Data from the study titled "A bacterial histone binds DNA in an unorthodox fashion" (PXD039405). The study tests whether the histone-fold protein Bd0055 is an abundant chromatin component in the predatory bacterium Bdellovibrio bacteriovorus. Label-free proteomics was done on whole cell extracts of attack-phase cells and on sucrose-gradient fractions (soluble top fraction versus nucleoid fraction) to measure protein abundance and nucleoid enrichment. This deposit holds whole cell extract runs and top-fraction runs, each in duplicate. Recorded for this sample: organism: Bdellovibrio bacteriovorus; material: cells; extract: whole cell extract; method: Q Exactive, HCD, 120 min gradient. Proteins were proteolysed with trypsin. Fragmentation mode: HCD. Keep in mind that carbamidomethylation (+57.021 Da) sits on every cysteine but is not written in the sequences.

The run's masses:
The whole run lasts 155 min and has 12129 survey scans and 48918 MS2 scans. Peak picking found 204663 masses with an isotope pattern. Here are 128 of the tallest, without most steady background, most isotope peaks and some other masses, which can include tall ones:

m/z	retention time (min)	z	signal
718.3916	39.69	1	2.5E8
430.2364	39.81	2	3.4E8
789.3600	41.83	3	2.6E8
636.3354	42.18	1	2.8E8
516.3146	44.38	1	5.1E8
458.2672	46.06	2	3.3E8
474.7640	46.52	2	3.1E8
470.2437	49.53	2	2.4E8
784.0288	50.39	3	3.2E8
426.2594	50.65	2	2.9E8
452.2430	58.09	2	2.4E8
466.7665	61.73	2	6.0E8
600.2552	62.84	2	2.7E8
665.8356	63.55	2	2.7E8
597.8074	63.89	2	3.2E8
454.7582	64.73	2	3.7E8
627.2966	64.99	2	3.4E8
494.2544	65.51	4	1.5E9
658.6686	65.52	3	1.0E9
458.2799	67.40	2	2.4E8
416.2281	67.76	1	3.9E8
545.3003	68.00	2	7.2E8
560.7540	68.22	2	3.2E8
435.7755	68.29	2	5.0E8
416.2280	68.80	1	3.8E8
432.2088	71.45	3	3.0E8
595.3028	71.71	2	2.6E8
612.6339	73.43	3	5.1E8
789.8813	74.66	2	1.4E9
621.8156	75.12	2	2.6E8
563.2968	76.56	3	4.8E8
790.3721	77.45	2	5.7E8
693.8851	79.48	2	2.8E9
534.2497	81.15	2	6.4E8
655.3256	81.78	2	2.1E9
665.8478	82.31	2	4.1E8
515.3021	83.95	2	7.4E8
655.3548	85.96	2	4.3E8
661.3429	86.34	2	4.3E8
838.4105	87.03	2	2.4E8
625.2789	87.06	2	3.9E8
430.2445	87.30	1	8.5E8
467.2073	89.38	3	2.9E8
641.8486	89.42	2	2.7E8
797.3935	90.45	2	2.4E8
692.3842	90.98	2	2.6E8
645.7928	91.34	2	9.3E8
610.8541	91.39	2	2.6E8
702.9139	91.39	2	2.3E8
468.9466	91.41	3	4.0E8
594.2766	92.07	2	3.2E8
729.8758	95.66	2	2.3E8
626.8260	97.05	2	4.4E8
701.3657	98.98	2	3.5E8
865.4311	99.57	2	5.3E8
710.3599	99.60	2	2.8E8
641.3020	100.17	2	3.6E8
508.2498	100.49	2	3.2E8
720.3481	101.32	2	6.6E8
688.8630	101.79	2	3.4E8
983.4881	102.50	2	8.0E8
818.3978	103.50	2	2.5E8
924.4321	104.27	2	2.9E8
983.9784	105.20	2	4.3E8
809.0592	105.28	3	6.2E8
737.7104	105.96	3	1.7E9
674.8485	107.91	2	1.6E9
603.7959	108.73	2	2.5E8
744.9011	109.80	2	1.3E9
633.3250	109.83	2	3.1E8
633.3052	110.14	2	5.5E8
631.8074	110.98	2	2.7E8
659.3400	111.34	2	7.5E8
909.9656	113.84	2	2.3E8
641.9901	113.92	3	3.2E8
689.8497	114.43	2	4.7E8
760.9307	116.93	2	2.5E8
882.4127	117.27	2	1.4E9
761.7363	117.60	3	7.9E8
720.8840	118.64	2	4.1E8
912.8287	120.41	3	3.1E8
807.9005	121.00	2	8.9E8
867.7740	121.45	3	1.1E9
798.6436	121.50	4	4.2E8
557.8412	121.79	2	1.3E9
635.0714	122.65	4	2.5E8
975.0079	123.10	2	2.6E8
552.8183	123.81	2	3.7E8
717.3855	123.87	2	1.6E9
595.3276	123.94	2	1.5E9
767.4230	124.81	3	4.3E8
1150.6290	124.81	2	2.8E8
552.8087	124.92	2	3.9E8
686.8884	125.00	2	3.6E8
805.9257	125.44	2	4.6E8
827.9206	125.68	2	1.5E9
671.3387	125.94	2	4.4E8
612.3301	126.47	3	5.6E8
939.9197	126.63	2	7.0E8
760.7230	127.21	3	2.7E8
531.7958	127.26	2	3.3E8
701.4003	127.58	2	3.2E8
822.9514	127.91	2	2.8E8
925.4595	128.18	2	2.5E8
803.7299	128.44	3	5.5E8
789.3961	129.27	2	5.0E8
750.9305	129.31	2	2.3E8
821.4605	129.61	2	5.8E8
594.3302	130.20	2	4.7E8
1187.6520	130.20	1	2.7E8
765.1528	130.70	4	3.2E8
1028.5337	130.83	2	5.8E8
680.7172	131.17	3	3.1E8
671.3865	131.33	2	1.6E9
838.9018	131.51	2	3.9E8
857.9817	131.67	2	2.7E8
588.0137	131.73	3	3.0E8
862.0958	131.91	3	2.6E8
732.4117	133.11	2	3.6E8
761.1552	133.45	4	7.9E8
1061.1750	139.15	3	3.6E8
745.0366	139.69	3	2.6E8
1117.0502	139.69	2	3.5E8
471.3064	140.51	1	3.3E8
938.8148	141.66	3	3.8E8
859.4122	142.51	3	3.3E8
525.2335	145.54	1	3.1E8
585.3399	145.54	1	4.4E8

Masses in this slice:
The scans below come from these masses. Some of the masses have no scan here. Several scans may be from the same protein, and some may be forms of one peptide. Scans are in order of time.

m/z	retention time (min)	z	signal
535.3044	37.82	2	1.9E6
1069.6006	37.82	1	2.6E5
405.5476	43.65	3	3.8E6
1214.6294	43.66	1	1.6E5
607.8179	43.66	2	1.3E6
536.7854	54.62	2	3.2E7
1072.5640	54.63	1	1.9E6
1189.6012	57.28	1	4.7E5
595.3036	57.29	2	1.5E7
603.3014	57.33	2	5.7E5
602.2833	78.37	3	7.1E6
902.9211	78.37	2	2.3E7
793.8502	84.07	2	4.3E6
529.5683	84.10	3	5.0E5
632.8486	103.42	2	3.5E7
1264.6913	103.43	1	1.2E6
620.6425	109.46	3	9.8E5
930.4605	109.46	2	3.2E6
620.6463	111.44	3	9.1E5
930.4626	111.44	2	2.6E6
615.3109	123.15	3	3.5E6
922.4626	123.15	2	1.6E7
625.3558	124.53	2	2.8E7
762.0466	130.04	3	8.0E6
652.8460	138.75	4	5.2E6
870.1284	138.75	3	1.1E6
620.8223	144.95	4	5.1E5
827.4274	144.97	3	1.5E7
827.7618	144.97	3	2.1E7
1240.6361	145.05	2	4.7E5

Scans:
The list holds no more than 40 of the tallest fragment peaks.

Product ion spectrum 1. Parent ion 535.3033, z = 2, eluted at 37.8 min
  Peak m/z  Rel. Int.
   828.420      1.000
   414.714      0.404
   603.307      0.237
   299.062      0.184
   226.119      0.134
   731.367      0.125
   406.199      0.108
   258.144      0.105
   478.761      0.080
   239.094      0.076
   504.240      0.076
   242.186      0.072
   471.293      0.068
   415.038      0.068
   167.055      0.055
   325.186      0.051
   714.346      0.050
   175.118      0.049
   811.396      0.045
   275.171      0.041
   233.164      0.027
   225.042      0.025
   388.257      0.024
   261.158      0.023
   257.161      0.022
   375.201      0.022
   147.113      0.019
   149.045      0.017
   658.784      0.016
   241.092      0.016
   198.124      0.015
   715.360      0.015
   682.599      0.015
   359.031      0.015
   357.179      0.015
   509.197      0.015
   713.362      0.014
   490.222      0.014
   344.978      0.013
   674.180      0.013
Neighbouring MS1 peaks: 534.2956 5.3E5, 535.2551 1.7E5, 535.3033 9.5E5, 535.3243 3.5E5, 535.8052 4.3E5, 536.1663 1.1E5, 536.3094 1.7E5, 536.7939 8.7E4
Peak identities:
y1 175.118
internal PQ-CO 198.124
internal PQ 226.119
b2 242.186
b5-NH3++ 275.171
internal PQV 325.186
y6-H2O++ 357.179
y3 375.201
y7-NH3++ 406.199
y7++ 414.714
y8++ 478.761
y4 504.240
y5 603.307
y6-H2O 713.362
y6-NH3 714.346
y6 731.367
y7-NH3 811.396
y7 828.420
Proposed peptide: IKPQVEAER
Confidence: almost certain, 99%
Protein: Protein translocase subunit SecA (secA, Q6MR29)

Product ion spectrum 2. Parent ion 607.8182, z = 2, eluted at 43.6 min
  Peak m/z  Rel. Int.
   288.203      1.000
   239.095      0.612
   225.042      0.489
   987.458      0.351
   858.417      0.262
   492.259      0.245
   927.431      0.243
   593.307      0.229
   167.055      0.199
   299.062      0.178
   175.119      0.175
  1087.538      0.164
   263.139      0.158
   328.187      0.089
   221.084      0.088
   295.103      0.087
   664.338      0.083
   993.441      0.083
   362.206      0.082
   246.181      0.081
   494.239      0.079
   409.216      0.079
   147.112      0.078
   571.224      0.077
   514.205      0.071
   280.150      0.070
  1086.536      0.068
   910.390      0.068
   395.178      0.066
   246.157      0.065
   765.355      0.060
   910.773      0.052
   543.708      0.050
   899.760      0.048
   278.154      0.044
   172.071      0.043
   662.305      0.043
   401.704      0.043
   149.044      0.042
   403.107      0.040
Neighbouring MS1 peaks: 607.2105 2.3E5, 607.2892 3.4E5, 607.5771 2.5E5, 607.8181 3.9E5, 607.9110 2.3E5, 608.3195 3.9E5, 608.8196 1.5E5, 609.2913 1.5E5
Peak identities:
y1 175.119
y2 288.203
y8++ 494.239
internal HNFD 514.205
y5 664.338
y7 858.417
b8-NH3 910.390
b8 927.431
y8 987.458
y9 1086.536
Proposed peptide: KVEGHNFDIR
Confidence: almost certain, 99%
Protein: Protein translocase subunit SecA (secA, Q6MR29)

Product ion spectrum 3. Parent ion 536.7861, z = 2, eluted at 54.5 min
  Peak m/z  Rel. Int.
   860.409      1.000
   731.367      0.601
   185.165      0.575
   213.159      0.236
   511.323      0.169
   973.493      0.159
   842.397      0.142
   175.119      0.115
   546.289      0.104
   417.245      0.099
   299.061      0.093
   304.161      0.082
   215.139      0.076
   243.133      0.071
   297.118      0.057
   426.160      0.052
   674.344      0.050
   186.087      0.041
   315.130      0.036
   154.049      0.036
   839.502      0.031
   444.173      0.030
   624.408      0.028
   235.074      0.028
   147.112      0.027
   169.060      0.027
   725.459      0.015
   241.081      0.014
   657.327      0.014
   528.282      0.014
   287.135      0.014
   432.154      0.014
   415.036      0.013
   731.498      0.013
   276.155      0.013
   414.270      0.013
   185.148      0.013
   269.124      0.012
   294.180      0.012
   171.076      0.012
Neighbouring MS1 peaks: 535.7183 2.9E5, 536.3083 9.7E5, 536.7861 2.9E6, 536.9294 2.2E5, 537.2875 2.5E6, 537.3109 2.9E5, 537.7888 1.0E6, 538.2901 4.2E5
Peak identities:
y1 175.119
a2 185.165
internal GQ 186.087
b2 213.159
internal LE-CO 215.139
internal LE 243.133
y2-NH3 287.135
internal EGQ-H2O 297.118
y2 304.161
internal EGQ 315.130
y3 417.245
internal EGQE 444.173
y4 546.289
y5 674.344
y6 731.367
y7-H2O 842.397
y7 860.409
y8 973.493
Proposed peptide: VLEGQEIER
Confidence: almost certain, 99%
Protein: Protein translocase subunit SecA (secA, Q6MR29)
Looks chimeric with: SM(ox)NTLPPVAK, charge 2, m/z 537.29; its peaks: y1 147.112, b2 235.074, y4 414.270, y5 511.323, y6 624.408, y7 725.459, y8 839.502

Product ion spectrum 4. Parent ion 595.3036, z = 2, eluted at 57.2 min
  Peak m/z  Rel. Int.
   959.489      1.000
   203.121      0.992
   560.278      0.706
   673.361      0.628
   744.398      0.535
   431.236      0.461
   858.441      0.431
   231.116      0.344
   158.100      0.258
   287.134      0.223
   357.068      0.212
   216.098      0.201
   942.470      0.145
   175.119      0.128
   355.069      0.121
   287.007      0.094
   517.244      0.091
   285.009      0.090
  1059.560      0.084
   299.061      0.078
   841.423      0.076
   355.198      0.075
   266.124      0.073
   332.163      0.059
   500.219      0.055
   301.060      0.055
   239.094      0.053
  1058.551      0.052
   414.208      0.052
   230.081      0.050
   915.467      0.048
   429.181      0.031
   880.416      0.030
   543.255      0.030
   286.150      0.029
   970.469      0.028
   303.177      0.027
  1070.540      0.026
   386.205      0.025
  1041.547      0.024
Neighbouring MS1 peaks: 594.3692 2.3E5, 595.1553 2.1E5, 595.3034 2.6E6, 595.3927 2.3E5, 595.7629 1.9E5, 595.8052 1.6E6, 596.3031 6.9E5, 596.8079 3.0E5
Peak identities:
y1 175.119
a2 203.121
internal TN 216.098
b2 231.116
y2-NH3 286.150
internal TNA 287.134
y2 303.177
b3 332.163
internal VTNA 386.205
y4-NH3 414.208
b4-NH3 429.181
y4 431.236
b5-NH3 500.219
b5 517.244
y5-NH3 543.255
y5 560.278
y6 673.361
y7 744.398
y8-NH3 841.423
y8 858.441
y9-NH3 942.470
y9 959.489
y10 1058.551
Proposed peptide: MVTNAIEGAQR
Confidence: almost certain, 99%
Protein: Protein translocase subunit SecA (secA, Q6MR29)

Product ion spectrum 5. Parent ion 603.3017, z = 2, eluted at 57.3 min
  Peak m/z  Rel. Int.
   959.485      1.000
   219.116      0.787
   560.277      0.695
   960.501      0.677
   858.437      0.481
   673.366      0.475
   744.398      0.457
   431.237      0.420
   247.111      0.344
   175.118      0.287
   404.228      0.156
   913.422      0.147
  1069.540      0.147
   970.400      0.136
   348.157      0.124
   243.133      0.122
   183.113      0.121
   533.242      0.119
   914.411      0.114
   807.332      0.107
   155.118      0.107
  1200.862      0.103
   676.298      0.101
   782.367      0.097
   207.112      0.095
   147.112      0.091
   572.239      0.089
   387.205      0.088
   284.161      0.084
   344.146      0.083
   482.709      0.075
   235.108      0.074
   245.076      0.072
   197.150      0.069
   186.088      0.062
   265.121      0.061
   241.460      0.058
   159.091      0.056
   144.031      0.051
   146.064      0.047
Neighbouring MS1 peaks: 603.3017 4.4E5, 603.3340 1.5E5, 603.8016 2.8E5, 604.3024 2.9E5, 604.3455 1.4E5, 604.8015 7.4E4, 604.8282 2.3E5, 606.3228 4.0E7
Relative to scan 4, this peptide measures about 16.00 Da heavier. The peaks in common include scan 4's y1, y4, y5, y6, y7, y8 and y9. Moved by the same mass: scan 4's b2 to 247.111, b3 to 348.157, b5 to 533.242.
Peak identities:
y1 175.118
b2-CH4SO 183.113
internal NA 186.088
a2 219.116
internal IE 243.133
b2 247.111
b3-CH4SO 284.161
b3 348.157
y4 431.237
b5 533.242
y5 560.277
y6 673.366
y7 744.398
y8 858.437
y9 959.485
Proposed peptide: M(ox)VTNAIEGAQR
Confidence: almost certain, 99%
Protein: Protein translocase subunit SecA (secA, Q6MR29)

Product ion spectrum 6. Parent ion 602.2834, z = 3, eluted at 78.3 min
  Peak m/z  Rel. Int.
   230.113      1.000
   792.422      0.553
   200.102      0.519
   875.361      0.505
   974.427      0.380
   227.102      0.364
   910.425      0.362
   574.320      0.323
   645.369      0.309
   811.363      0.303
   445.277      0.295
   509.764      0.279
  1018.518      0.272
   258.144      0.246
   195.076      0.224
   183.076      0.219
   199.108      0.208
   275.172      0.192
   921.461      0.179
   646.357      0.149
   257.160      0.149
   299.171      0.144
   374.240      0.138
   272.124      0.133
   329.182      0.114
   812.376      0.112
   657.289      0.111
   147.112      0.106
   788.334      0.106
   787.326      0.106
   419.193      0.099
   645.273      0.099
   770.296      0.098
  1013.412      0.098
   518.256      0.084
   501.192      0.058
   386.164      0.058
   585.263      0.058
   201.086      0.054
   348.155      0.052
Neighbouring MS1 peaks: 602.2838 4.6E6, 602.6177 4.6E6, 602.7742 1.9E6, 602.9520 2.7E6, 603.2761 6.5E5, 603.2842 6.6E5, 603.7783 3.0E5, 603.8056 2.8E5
Peak identities:
y1 147.112
b2-NH3 183.076
internal PE-CO 199.108
b2 200.102
internal AE 201.086
internal PE 227.102
y2-H2O 257.160
y2-NH3 258.144
internal AEA 272.124
y2 275.172
b3 299.171
internal EFA 348.155
y3 374.240
internal VGND 386.164
internal FAEA 419.193
y4 445.277
y9++ 509.764
y5 574.320
b6 585.263
b8-NH3 770.296
b8 787.326
b8 isotope 788.334
y7 792.422
y8 921.461
b10 1013.412
y9 1018.518
Proposed peptide: AQVGNDDSPEFAEAVQK
Confidence: almost certain, 99%
Protein: Protein translocase subunit SecA (secA, Q6MR29)

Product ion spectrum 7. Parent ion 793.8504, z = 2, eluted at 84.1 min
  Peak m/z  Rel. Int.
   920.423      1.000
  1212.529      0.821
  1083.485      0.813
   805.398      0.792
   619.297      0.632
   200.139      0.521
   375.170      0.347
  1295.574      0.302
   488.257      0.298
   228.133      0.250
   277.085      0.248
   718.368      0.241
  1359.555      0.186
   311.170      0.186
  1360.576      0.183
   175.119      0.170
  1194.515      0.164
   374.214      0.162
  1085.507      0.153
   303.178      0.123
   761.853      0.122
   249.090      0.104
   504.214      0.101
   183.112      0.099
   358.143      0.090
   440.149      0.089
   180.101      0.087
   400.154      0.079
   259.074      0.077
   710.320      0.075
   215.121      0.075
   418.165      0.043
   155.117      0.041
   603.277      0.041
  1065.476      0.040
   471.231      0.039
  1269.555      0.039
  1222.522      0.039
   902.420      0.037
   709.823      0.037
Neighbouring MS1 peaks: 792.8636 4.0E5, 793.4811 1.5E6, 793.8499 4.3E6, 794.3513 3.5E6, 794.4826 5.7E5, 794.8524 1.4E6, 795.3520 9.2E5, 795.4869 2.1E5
Peak identities:
y1 175.119
a2 200.139
b2 228.133
internal M(ox)E-CO 249.090
internal M(ox)E-H2O 259.074
internal M(ox)E 277.085
y2 303.178
b3-CH4SO 311.170
b3-NH3 358.143
y3 374.214
b3 375.170
internal M(ox)EY 440.149
y4-NH3 471.231
y4 488.257
b4 504.214
b5-CH4SO 603.277
y5 619.297
y6 718.368
precursor-CH4SO++ 761.853
y7 805.398
y8-H2O 902.420
y8 920.423
y9-H2O 1065.476
y9 1083.485
y10-H2O 1194.515
y10 1212.529
y11-CH4SO 1295.574
y11 1359.555
Proposed peptide: NLM(ox)EYDSVMNAQR
Confidence: almost certain, 99%
Protein: Protein translocase subunit SecA (secA, Q6MR29)

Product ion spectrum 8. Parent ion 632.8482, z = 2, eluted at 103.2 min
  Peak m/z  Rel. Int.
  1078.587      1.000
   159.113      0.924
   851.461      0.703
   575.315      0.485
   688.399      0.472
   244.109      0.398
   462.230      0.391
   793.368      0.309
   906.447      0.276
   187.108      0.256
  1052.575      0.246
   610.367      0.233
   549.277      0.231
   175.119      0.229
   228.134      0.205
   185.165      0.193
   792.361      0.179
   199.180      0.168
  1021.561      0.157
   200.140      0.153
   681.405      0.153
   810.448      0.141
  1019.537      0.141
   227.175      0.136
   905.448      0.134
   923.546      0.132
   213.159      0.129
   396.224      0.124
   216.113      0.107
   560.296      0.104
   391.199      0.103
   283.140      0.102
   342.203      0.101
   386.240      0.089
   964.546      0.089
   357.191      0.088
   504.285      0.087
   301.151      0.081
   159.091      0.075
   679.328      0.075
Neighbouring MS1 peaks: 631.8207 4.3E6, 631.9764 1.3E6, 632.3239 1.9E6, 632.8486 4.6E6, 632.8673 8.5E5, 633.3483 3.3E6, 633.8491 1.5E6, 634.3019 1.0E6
Peak identities:
a2 159.113
y1 175.119
b2 187.108
internal II-CO 199.180
internal II 227.175
internal GGL 228.134
b4-H2O 283.140
b4 301.151
internal GGLY 391.199
b5-H2O 396.224
y4 462.230
y5 575.315
y6 688.399
y7 851.461
y8 964.546
y9 1021.561
y10 1078.587
Proposed peptide: SVGGLYIIGTER
Confidence: almost certain, 99%
Protein: Protein translocase subunit SecA (secA, Q6MR29)
Looks chimeric with: IVELEAPQLPR, charge 2, m/z 632.87; its peaks: b2 213.159, b3 342.203, y5 610.367, y6 681.405, y7 810.448, y9 1052.575

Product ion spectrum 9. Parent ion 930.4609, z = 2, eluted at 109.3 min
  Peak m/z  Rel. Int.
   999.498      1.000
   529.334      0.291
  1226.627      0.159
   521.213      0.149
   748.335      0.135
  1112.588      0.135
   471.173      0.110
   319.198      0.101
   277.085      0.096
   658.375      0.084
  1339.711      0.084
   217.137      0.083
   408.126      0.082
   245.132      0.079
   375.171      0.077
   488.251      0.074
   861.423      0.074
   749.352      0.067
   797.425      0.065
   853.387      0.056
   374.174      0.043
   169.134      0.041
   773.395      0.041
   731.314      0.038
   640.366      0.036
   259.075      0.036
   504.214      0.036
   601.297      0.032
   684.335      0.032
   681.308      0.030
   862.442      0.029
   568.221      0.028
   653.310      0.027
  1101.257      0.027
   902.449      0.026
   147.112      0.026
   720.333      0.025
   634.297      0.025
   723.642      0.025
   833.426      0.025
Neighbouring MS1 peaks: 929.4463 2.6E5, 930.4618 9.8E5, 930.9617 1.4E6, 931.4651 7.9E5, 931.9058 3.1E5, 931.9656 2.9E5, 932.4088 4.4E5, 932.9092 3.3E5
Peak identities:
y1 147.112
a2 217.137
b2 245.132
internal EM(ox)-H2O 259.075
internal EM(ox) 277.085
y3 319.198
b3 374.174
internal M(ox)LN 375.171
internal MEM(ox) 408.126
internal PEDE 471.173
internal M(ox)LNI 488.251
internal EM(ox)LN 504.214
b4 521.213
y5 529.334
internal PEDEP 568.221
b5 634.297
y6-H2O 640.366
y6 658.375
internal PEDEPI 681.308
b6-CH4SO 684.335
b6-NH3 731.314
b6 748.335
y7 773.395
b7-CH4SO 797.425
a7 833.426
b7 861.423
y8 902.449
y9 999.498
y10 1112.588
y11 1226.627
y12 1339.711
Proposed peptide: IMEM(ox)LNIPEDEPITAK
Confidence: almost certain, 99%
Protein: Protein translocase subunit SecA (secA, Q6MR29)

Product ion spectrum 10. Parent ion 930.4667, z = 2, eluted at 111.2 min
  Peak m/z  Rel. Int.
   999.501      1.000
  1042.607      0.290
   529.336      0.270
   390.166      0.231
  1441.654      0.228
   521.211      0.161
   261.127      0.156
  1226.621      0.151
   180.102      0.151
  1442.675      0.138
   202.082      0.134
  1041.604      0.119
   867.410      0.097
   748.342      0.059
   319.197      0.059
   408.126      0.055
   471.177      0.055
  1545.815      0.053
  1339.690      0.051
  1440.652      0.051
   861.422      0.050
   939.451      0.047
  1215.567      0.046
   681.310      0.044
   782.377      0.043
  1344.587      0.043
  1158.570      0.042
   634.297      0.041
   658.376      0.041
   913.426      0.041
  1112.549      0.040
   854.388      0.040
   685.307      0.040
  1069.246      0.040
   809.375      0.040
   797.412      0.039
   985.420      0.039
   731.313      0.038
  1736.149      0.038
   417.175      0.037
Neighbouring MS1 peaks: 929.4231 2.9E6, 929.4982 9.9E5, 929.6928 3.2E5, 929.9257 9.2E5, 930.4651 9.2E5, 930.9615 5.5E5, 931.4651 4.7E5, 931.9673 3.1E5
The same precursor as scan 9, but 2 min later. A modification may sit on another residue here, which would move the fragments between the two sites. Recurring here: that scan's b6, b7, y3, y5, y6, y9, y11 and y12.
Peak identities:
b2 261.127
y3 319.197
b3 390.166
internal M(ox)EM 408.126
b4 521.211
y5 529.336
b5 634.297
y6 658.376
internal PEDEPI 681.310
b6-NH3 731.313
b6 748.342
b7 861.422
y9 999.501
y11 1226.621
y12 1339.690
Proposed peptide: IM(ox)EMLNIPEDEPITAK
Confidence: highly likely, 90%
Protein: Protein translocase subunit SecA (secA, Q6MR29)

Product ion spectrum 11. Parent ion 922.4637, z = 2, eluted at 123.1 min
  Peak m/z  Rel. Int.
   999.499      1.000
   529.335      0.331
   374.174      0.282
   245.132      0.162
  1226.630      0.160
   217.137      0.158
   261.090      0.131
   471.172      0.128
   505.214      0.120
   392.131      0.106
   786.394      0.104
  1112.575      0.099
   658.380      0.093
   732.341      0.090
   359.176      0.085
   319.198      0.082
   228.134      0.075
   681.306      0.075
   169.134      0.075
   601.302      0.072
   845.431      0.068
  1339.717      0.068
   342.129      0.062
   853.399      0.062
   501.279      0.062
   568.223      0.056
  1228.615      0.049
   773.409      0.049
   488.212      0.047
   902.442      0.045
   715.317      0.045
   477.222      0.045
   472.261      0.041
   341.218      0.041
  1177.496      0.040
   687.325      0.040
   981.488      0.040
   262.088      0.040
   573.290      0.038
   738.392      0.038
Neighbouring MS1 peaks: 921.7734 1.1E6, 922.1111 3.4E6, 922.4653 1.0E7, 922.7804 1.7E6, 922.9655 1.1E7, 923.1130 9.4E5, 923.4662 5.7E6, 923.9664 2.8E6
Relative to scan 9, this peptide measures about 15.99 Da lighter. The peaks in common include that scan's y5, y6, y7, y8, y9, y10, y11 and y12. Moved by the same mass: that scan's b4 to 505.214, b6 to 732.341, b7 to 845.431.
Peak identities:
a2 217.137
internal LN 228.134
b2 245.132
internal ME 261.090
y3 319.198
internal LNI 341.218
internal PED 342.129
internal MLN 359.176
b3 374.174
internal MEM 392.131
internal PEDE 471.172
internal MLNI 472.261
a4 477.222
b4 505.214
y5 529.335
internal PEDEP 568.223
y6 658.380
internal PEDEPI 681.306
b6-NH3 715.317
b6 732.341
y7 773.409
b7 845.431
y8 902.442
y9-H2O 981.488
y9 999.499
y10 1112.575
y11 1226.630
y12 1339.717
Proposed peptide: IMEMLNIPEDEPITAK
Confidence: almost certain, 99%
Protein: Protein translocase subunit SecA (secA, Q6MR29)

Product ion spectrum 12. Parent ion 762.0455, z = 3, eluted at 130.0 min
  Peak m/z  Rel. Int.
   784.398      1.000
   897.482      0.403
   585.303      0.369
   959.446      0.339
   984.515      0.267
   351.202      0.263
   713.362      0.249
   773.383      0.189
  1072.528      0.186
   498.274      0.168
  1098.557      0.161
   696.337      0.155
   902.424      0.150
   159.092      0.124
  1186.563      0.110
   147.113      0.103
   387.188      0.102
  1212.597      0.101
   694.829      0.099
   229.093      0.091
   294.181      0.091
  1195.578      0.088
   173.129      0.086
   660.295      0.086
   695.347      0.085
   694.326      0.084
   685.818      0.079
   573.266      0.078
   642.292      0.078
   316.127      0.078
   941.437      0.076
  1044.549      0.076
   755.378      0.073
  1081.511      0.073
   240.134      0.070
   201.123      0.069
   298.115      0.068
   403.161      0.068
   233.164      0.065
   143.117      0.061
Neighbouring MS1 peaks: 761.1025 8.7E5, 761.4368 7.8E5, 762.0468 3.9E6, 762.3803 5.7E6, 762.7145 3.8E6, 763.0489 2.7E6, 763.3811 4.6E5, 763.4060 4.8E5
Peak identities:
y1 147.113
imm(W) 159.092
internal SL-CO 173.129
internal SL 201.123
internal NN 229.093
b2-H2O 240.134
y2 294.181
internal EW 316.127
y3 351.202
b3 387.188
internal EWS 403.161
y4 498.274
b4 573.266
y5 585.303
b5-H2O 642.292
b5 660.295
b12-NH3++ 685.818
b12++ 694.326
b12++ isotope 694.829
y6-H2O 695.347
y6-NH3 696.337
y6 713.362
b6-H2O 755.378
b6 773.383
y7 784.398
y8 897.482
b7 902.424
b8-H2O 941.437
b8 959.446
y9 984.515
b9 1072.528
y10 1098.557
b10 1186.563
y11-NH3 1195.578
y11 1212.597
Proposed peptide: KEEWSLEGLNNSLAQSFGFK
Confidence: almost certain, 99%
Protein: Protein translocase subunit SecA (secA, Q6MR29)

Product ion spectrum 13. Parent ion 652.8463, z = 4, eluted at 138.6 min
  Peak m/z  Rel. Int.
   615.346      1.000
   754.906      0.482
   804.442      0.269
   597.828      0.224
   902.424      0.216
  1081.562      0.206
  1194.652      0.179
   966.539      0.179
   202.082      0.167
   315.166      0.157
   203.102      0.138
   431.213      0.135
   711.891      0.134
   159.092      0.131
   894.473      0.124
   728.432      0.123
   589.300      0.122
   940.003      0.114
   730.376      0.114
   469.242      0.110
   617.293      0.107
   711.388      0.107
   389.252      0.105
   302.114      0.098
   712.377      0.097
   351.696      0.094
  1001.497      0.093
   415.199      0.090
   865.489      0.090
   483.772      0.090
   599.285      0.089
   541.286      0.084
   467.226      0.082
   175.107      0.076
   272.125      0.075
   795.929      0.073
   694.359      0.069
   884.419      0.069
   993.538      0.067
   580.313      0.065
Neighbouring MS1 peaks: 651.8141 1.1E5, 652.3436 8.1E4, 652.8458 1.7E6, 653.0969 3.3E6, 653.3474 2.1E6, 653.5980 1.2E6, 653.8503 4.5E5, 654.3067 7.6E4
Peak identities:
imm(W) 159.092
a2 175.107
internal SN 202.082
b2 203.102
internal GDV 272.125
internal DW 302.114
internal SNL 315.166
y4 389.252
internal LDW 415.199
b4 431.213
internal LDTH 467.226
internal PEGGK 469.242
y9++ 483.772
y10++ 541.286
a5 589.300
y11++ 597.828
b5-H2O 599.285
y6 615.346
b5 617.293
y13++ 711.388
y13++ isotope 711.891
y7 728.432
b6 730.376
y14++ 754.906
y15-NH3++ 795.929
y15++ 804.442
y8 865.489
b8-H2O 884.419
b8 902.424
y18++ 940.003
y9 966.539
b9 1001.497
y10 1081.562
y11 1194.652
Proposed peptide: TTLDWLGDVVSNLLDTHIPEGGKK
Confidence: almost certain, 99%
Protein: Protein translocase subunit SecA (secA, Q6MR29)

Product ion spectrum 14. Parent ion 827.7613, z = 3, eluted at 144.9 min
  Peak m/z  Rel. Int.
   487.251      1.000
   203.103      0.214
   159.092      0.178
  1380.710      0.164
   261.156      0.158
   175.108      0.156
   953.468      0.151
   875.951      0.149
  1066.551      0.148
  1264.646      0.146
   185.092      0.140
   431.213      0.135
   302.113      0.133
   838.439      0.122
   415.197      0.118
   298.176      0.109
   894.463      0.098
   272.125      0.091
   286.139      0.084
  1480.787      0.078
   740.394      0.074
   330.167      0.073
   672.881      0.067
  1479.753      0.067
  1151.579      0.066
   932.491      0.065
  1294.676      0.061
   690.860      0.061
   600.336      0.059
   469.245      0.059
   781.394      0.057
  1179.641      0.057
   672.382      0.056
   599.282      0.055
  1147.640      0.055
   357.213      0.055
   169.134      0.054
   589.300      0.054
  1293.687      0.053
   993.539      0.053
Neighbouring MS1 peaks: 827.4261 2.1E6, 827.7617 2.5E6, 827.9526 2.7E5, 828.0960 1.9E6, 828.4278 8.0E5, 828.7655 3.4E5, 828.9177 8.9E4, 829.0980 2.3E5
Peak identities:
imm(W) 159.092
a2 175.108
b2-H2O 185.092
b2 203.103
y3 261.156
internal GDV 272.125
internal LGD 286.139
b3-H2O 298.176
internal DW 302.113
internal TLD 330.167
internal LDW 415.197
b4 431.213
y5-H2O 469.245
y5 487.251
b5-H2O 599.282
y6 600.336
y13++ 690.860
y14++ 740.394
y8 838.439
y17++ 875.951
y18++ 932.491
y9 953.468
y10 1066.551
y11 1179.641
y12 1293.687
y13 1380.710
Proposed peptide: TTLDWLGDVVSNLLDTHIPEGGK via the M+1 peak
Confidence: almost certain, 99%
Protein: Protein translocase subunit SecA (secA, Q6MR29)

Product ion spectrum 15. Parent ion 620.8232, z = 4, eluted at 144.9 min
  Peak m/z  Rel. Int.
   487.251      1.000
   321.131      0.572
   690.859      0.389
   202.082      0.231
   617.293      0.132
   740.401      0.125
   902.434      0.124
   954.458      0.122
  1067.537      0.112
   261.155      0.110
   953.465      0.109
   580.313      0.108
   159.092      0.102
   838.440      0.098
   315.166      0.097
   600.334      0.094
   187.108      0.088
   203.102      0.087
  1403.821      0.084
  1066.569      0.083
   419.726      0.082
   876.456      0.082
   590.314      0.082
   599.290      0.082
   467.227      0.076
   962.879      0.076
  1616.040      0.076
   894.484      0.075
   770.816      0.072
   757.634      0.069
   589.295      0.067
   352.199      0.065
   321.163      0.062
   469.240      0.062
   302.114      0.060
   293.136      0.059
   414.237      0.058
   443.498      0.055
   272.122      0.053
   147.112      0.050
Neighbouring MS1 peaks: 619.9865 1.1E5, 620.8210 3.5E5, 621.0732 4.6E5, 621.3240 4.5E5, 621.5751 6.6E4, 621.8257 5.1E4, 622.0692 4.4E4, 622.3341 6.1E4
Relative to scan 13, the neutral mass is about 128.09 Da lighter. The peaks in common include scan 13's b2, b5 and b8. Shifted by that mass, divided by the ion's charge: that scan's y4 to 261.155 (y3 here), y6 to 487.251 (y5 here), y7 to 600.334 (y6 here), y9 to 838.440 (y8 here), y9++ to 419.726 (y8++ here).
Peak identities:
y1 147.112
imm(W) 159.092
y2-NH3 187.108
internal SN 202.082
b2 203.102
y3 261.155
internal GDV 272.122
internal DW 302.114
internal SNL 315.166
internal THI 352.199
internal VSNL 414.237
y8++ 419.726
internal LDTH 467.227
y5-H2O 469.240
y5 487.251
a5 589.295
y11++ 590.314
y6 600.334
b5 617.293
y13++ 690.859
y14++ 740.401
y8 838.440
b8 902.434
y9 953.465
Proposed peptide: TTLDWLGDVVSNLLDTHIPEGGK
Confidence: almost certain, 99%
Protein: Protein translocase subunit SecA (secA, Q6MR29)

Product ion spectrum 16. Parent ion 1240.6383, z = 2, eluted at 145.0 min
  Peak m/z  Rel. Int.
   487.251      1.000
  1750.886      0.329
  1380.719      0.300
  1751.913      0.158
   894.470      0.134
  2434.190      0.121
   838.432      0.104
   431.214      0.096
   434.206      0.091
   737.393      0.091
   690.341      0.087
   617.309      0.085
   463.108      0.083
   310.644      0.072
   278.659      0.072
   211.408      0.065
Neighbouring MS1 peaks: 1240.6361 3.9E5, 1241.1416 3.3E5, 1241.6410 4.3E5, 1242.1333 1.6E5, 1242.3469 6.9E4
Relative to scan 13, the neutral mass is about 128.09 Da lighter. Recurring here: that scan's b4. Moved by the same mass: scan 13's y6 to 487.251 (y5 here), y8 to 737.393 (y7 here), y9 to 838.432 (y8 here).
Peak identities:
b4 431.214
y5 487.251
y7 737.393
y8 838.432
y13 1380.719
y17 1750.886
Proposed peptide: TTLDWLGDVVSNLLDTHIPEGGK
Confidence: highly likely, 90%
Protein: Protein translocase subunit SecA (secA, Q6MR29)

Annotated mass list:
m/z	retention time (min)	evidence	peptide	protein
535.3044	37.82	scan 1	IKPQVEAER	secA
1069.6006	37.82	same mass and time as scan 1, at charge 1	IKPQVEAER	secA
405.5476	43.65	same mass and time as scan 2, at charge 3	KVEGHNFDIR	secA
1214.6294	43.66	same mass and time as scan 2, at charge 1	KVEGHNFDIR	secA
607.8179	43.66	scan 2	KVEGHNFDIR	secA
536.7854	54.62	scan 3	VLEGQEIER	secA
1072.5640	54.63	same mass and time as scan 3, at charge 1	VLEGQEIER	secA
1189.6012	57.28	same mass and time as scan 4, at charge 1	MVTNAIEGAQR	secA
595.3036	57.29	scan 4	MVTNAIEGAQR	secA
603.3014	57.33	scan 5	M(ox)VTNAIEGAQR	secA
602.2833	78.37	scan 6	AQVGNDDSPEFAEAVQK	secA
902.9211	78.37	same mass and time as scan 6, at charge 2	AQVGNDDSPEFAEAVQK	secA
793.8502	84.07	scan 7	NLM(ox)EYDSVMNAQR	secA
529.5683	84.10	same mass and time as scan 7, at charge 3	NLM(ox)EYDSVMNAQR	secA
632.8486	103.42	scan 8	SVGGLYIIGTER	secA
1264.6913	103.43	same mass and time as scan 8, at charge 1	SVGGLYIIGTER	secA
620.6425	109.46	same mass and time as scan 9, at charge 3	IMEM(ox)LNIPEDEPITAK	secA
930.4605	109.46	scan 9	IMEM(ox)LNIPEDEPITAK	secA
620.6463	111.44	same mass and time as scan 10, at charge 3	IM(ox)EMLNIPEDEPITAK	secA
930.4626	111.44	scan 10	IM(ox)EMLNIPEDEPITAK	secA
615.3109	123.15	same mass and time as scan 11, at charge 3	IMEMLNIPEDEPITAK	secA
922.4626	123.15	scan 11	IMEMLNIPEDEPITAK	secA
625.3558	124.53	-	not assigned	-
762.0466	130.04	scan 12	KEEWSLEGLNNSLAQSFGFK	secA
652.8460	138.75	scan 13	TTLDWLGDVVSNLLDTHIPEGGKK	secA
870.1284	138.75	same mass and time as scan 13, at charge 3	TTLDWLGDVVSNLLDTHIPEGGKK	secA
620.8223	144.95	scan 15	TTLDWLGDVVSNLLDTHIPEGGK	secA
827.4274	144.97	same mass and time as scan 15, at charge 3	TTLDWLGDVVSNLLDTHIPEGGK	secA
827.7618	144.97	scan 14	TTLDWLGDVVSNLLDTHIPEGGK via the M+1 peak	secA
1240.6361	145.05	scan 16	TTLDWLGDVVSNLLDTHIPEGGK	secA

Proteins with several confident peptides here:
- Scans 1, 2, 3, 4, 5, 6, 7, 8, 9, 10, 11, 12, 13, 14, 15 and 16: 11 peptides of Protein translocase subunit SecA (secA, Q6MR29). These scans cover residues 507-532, 537-548, 593-629, 631-643 and 653-704 of its 889 residues.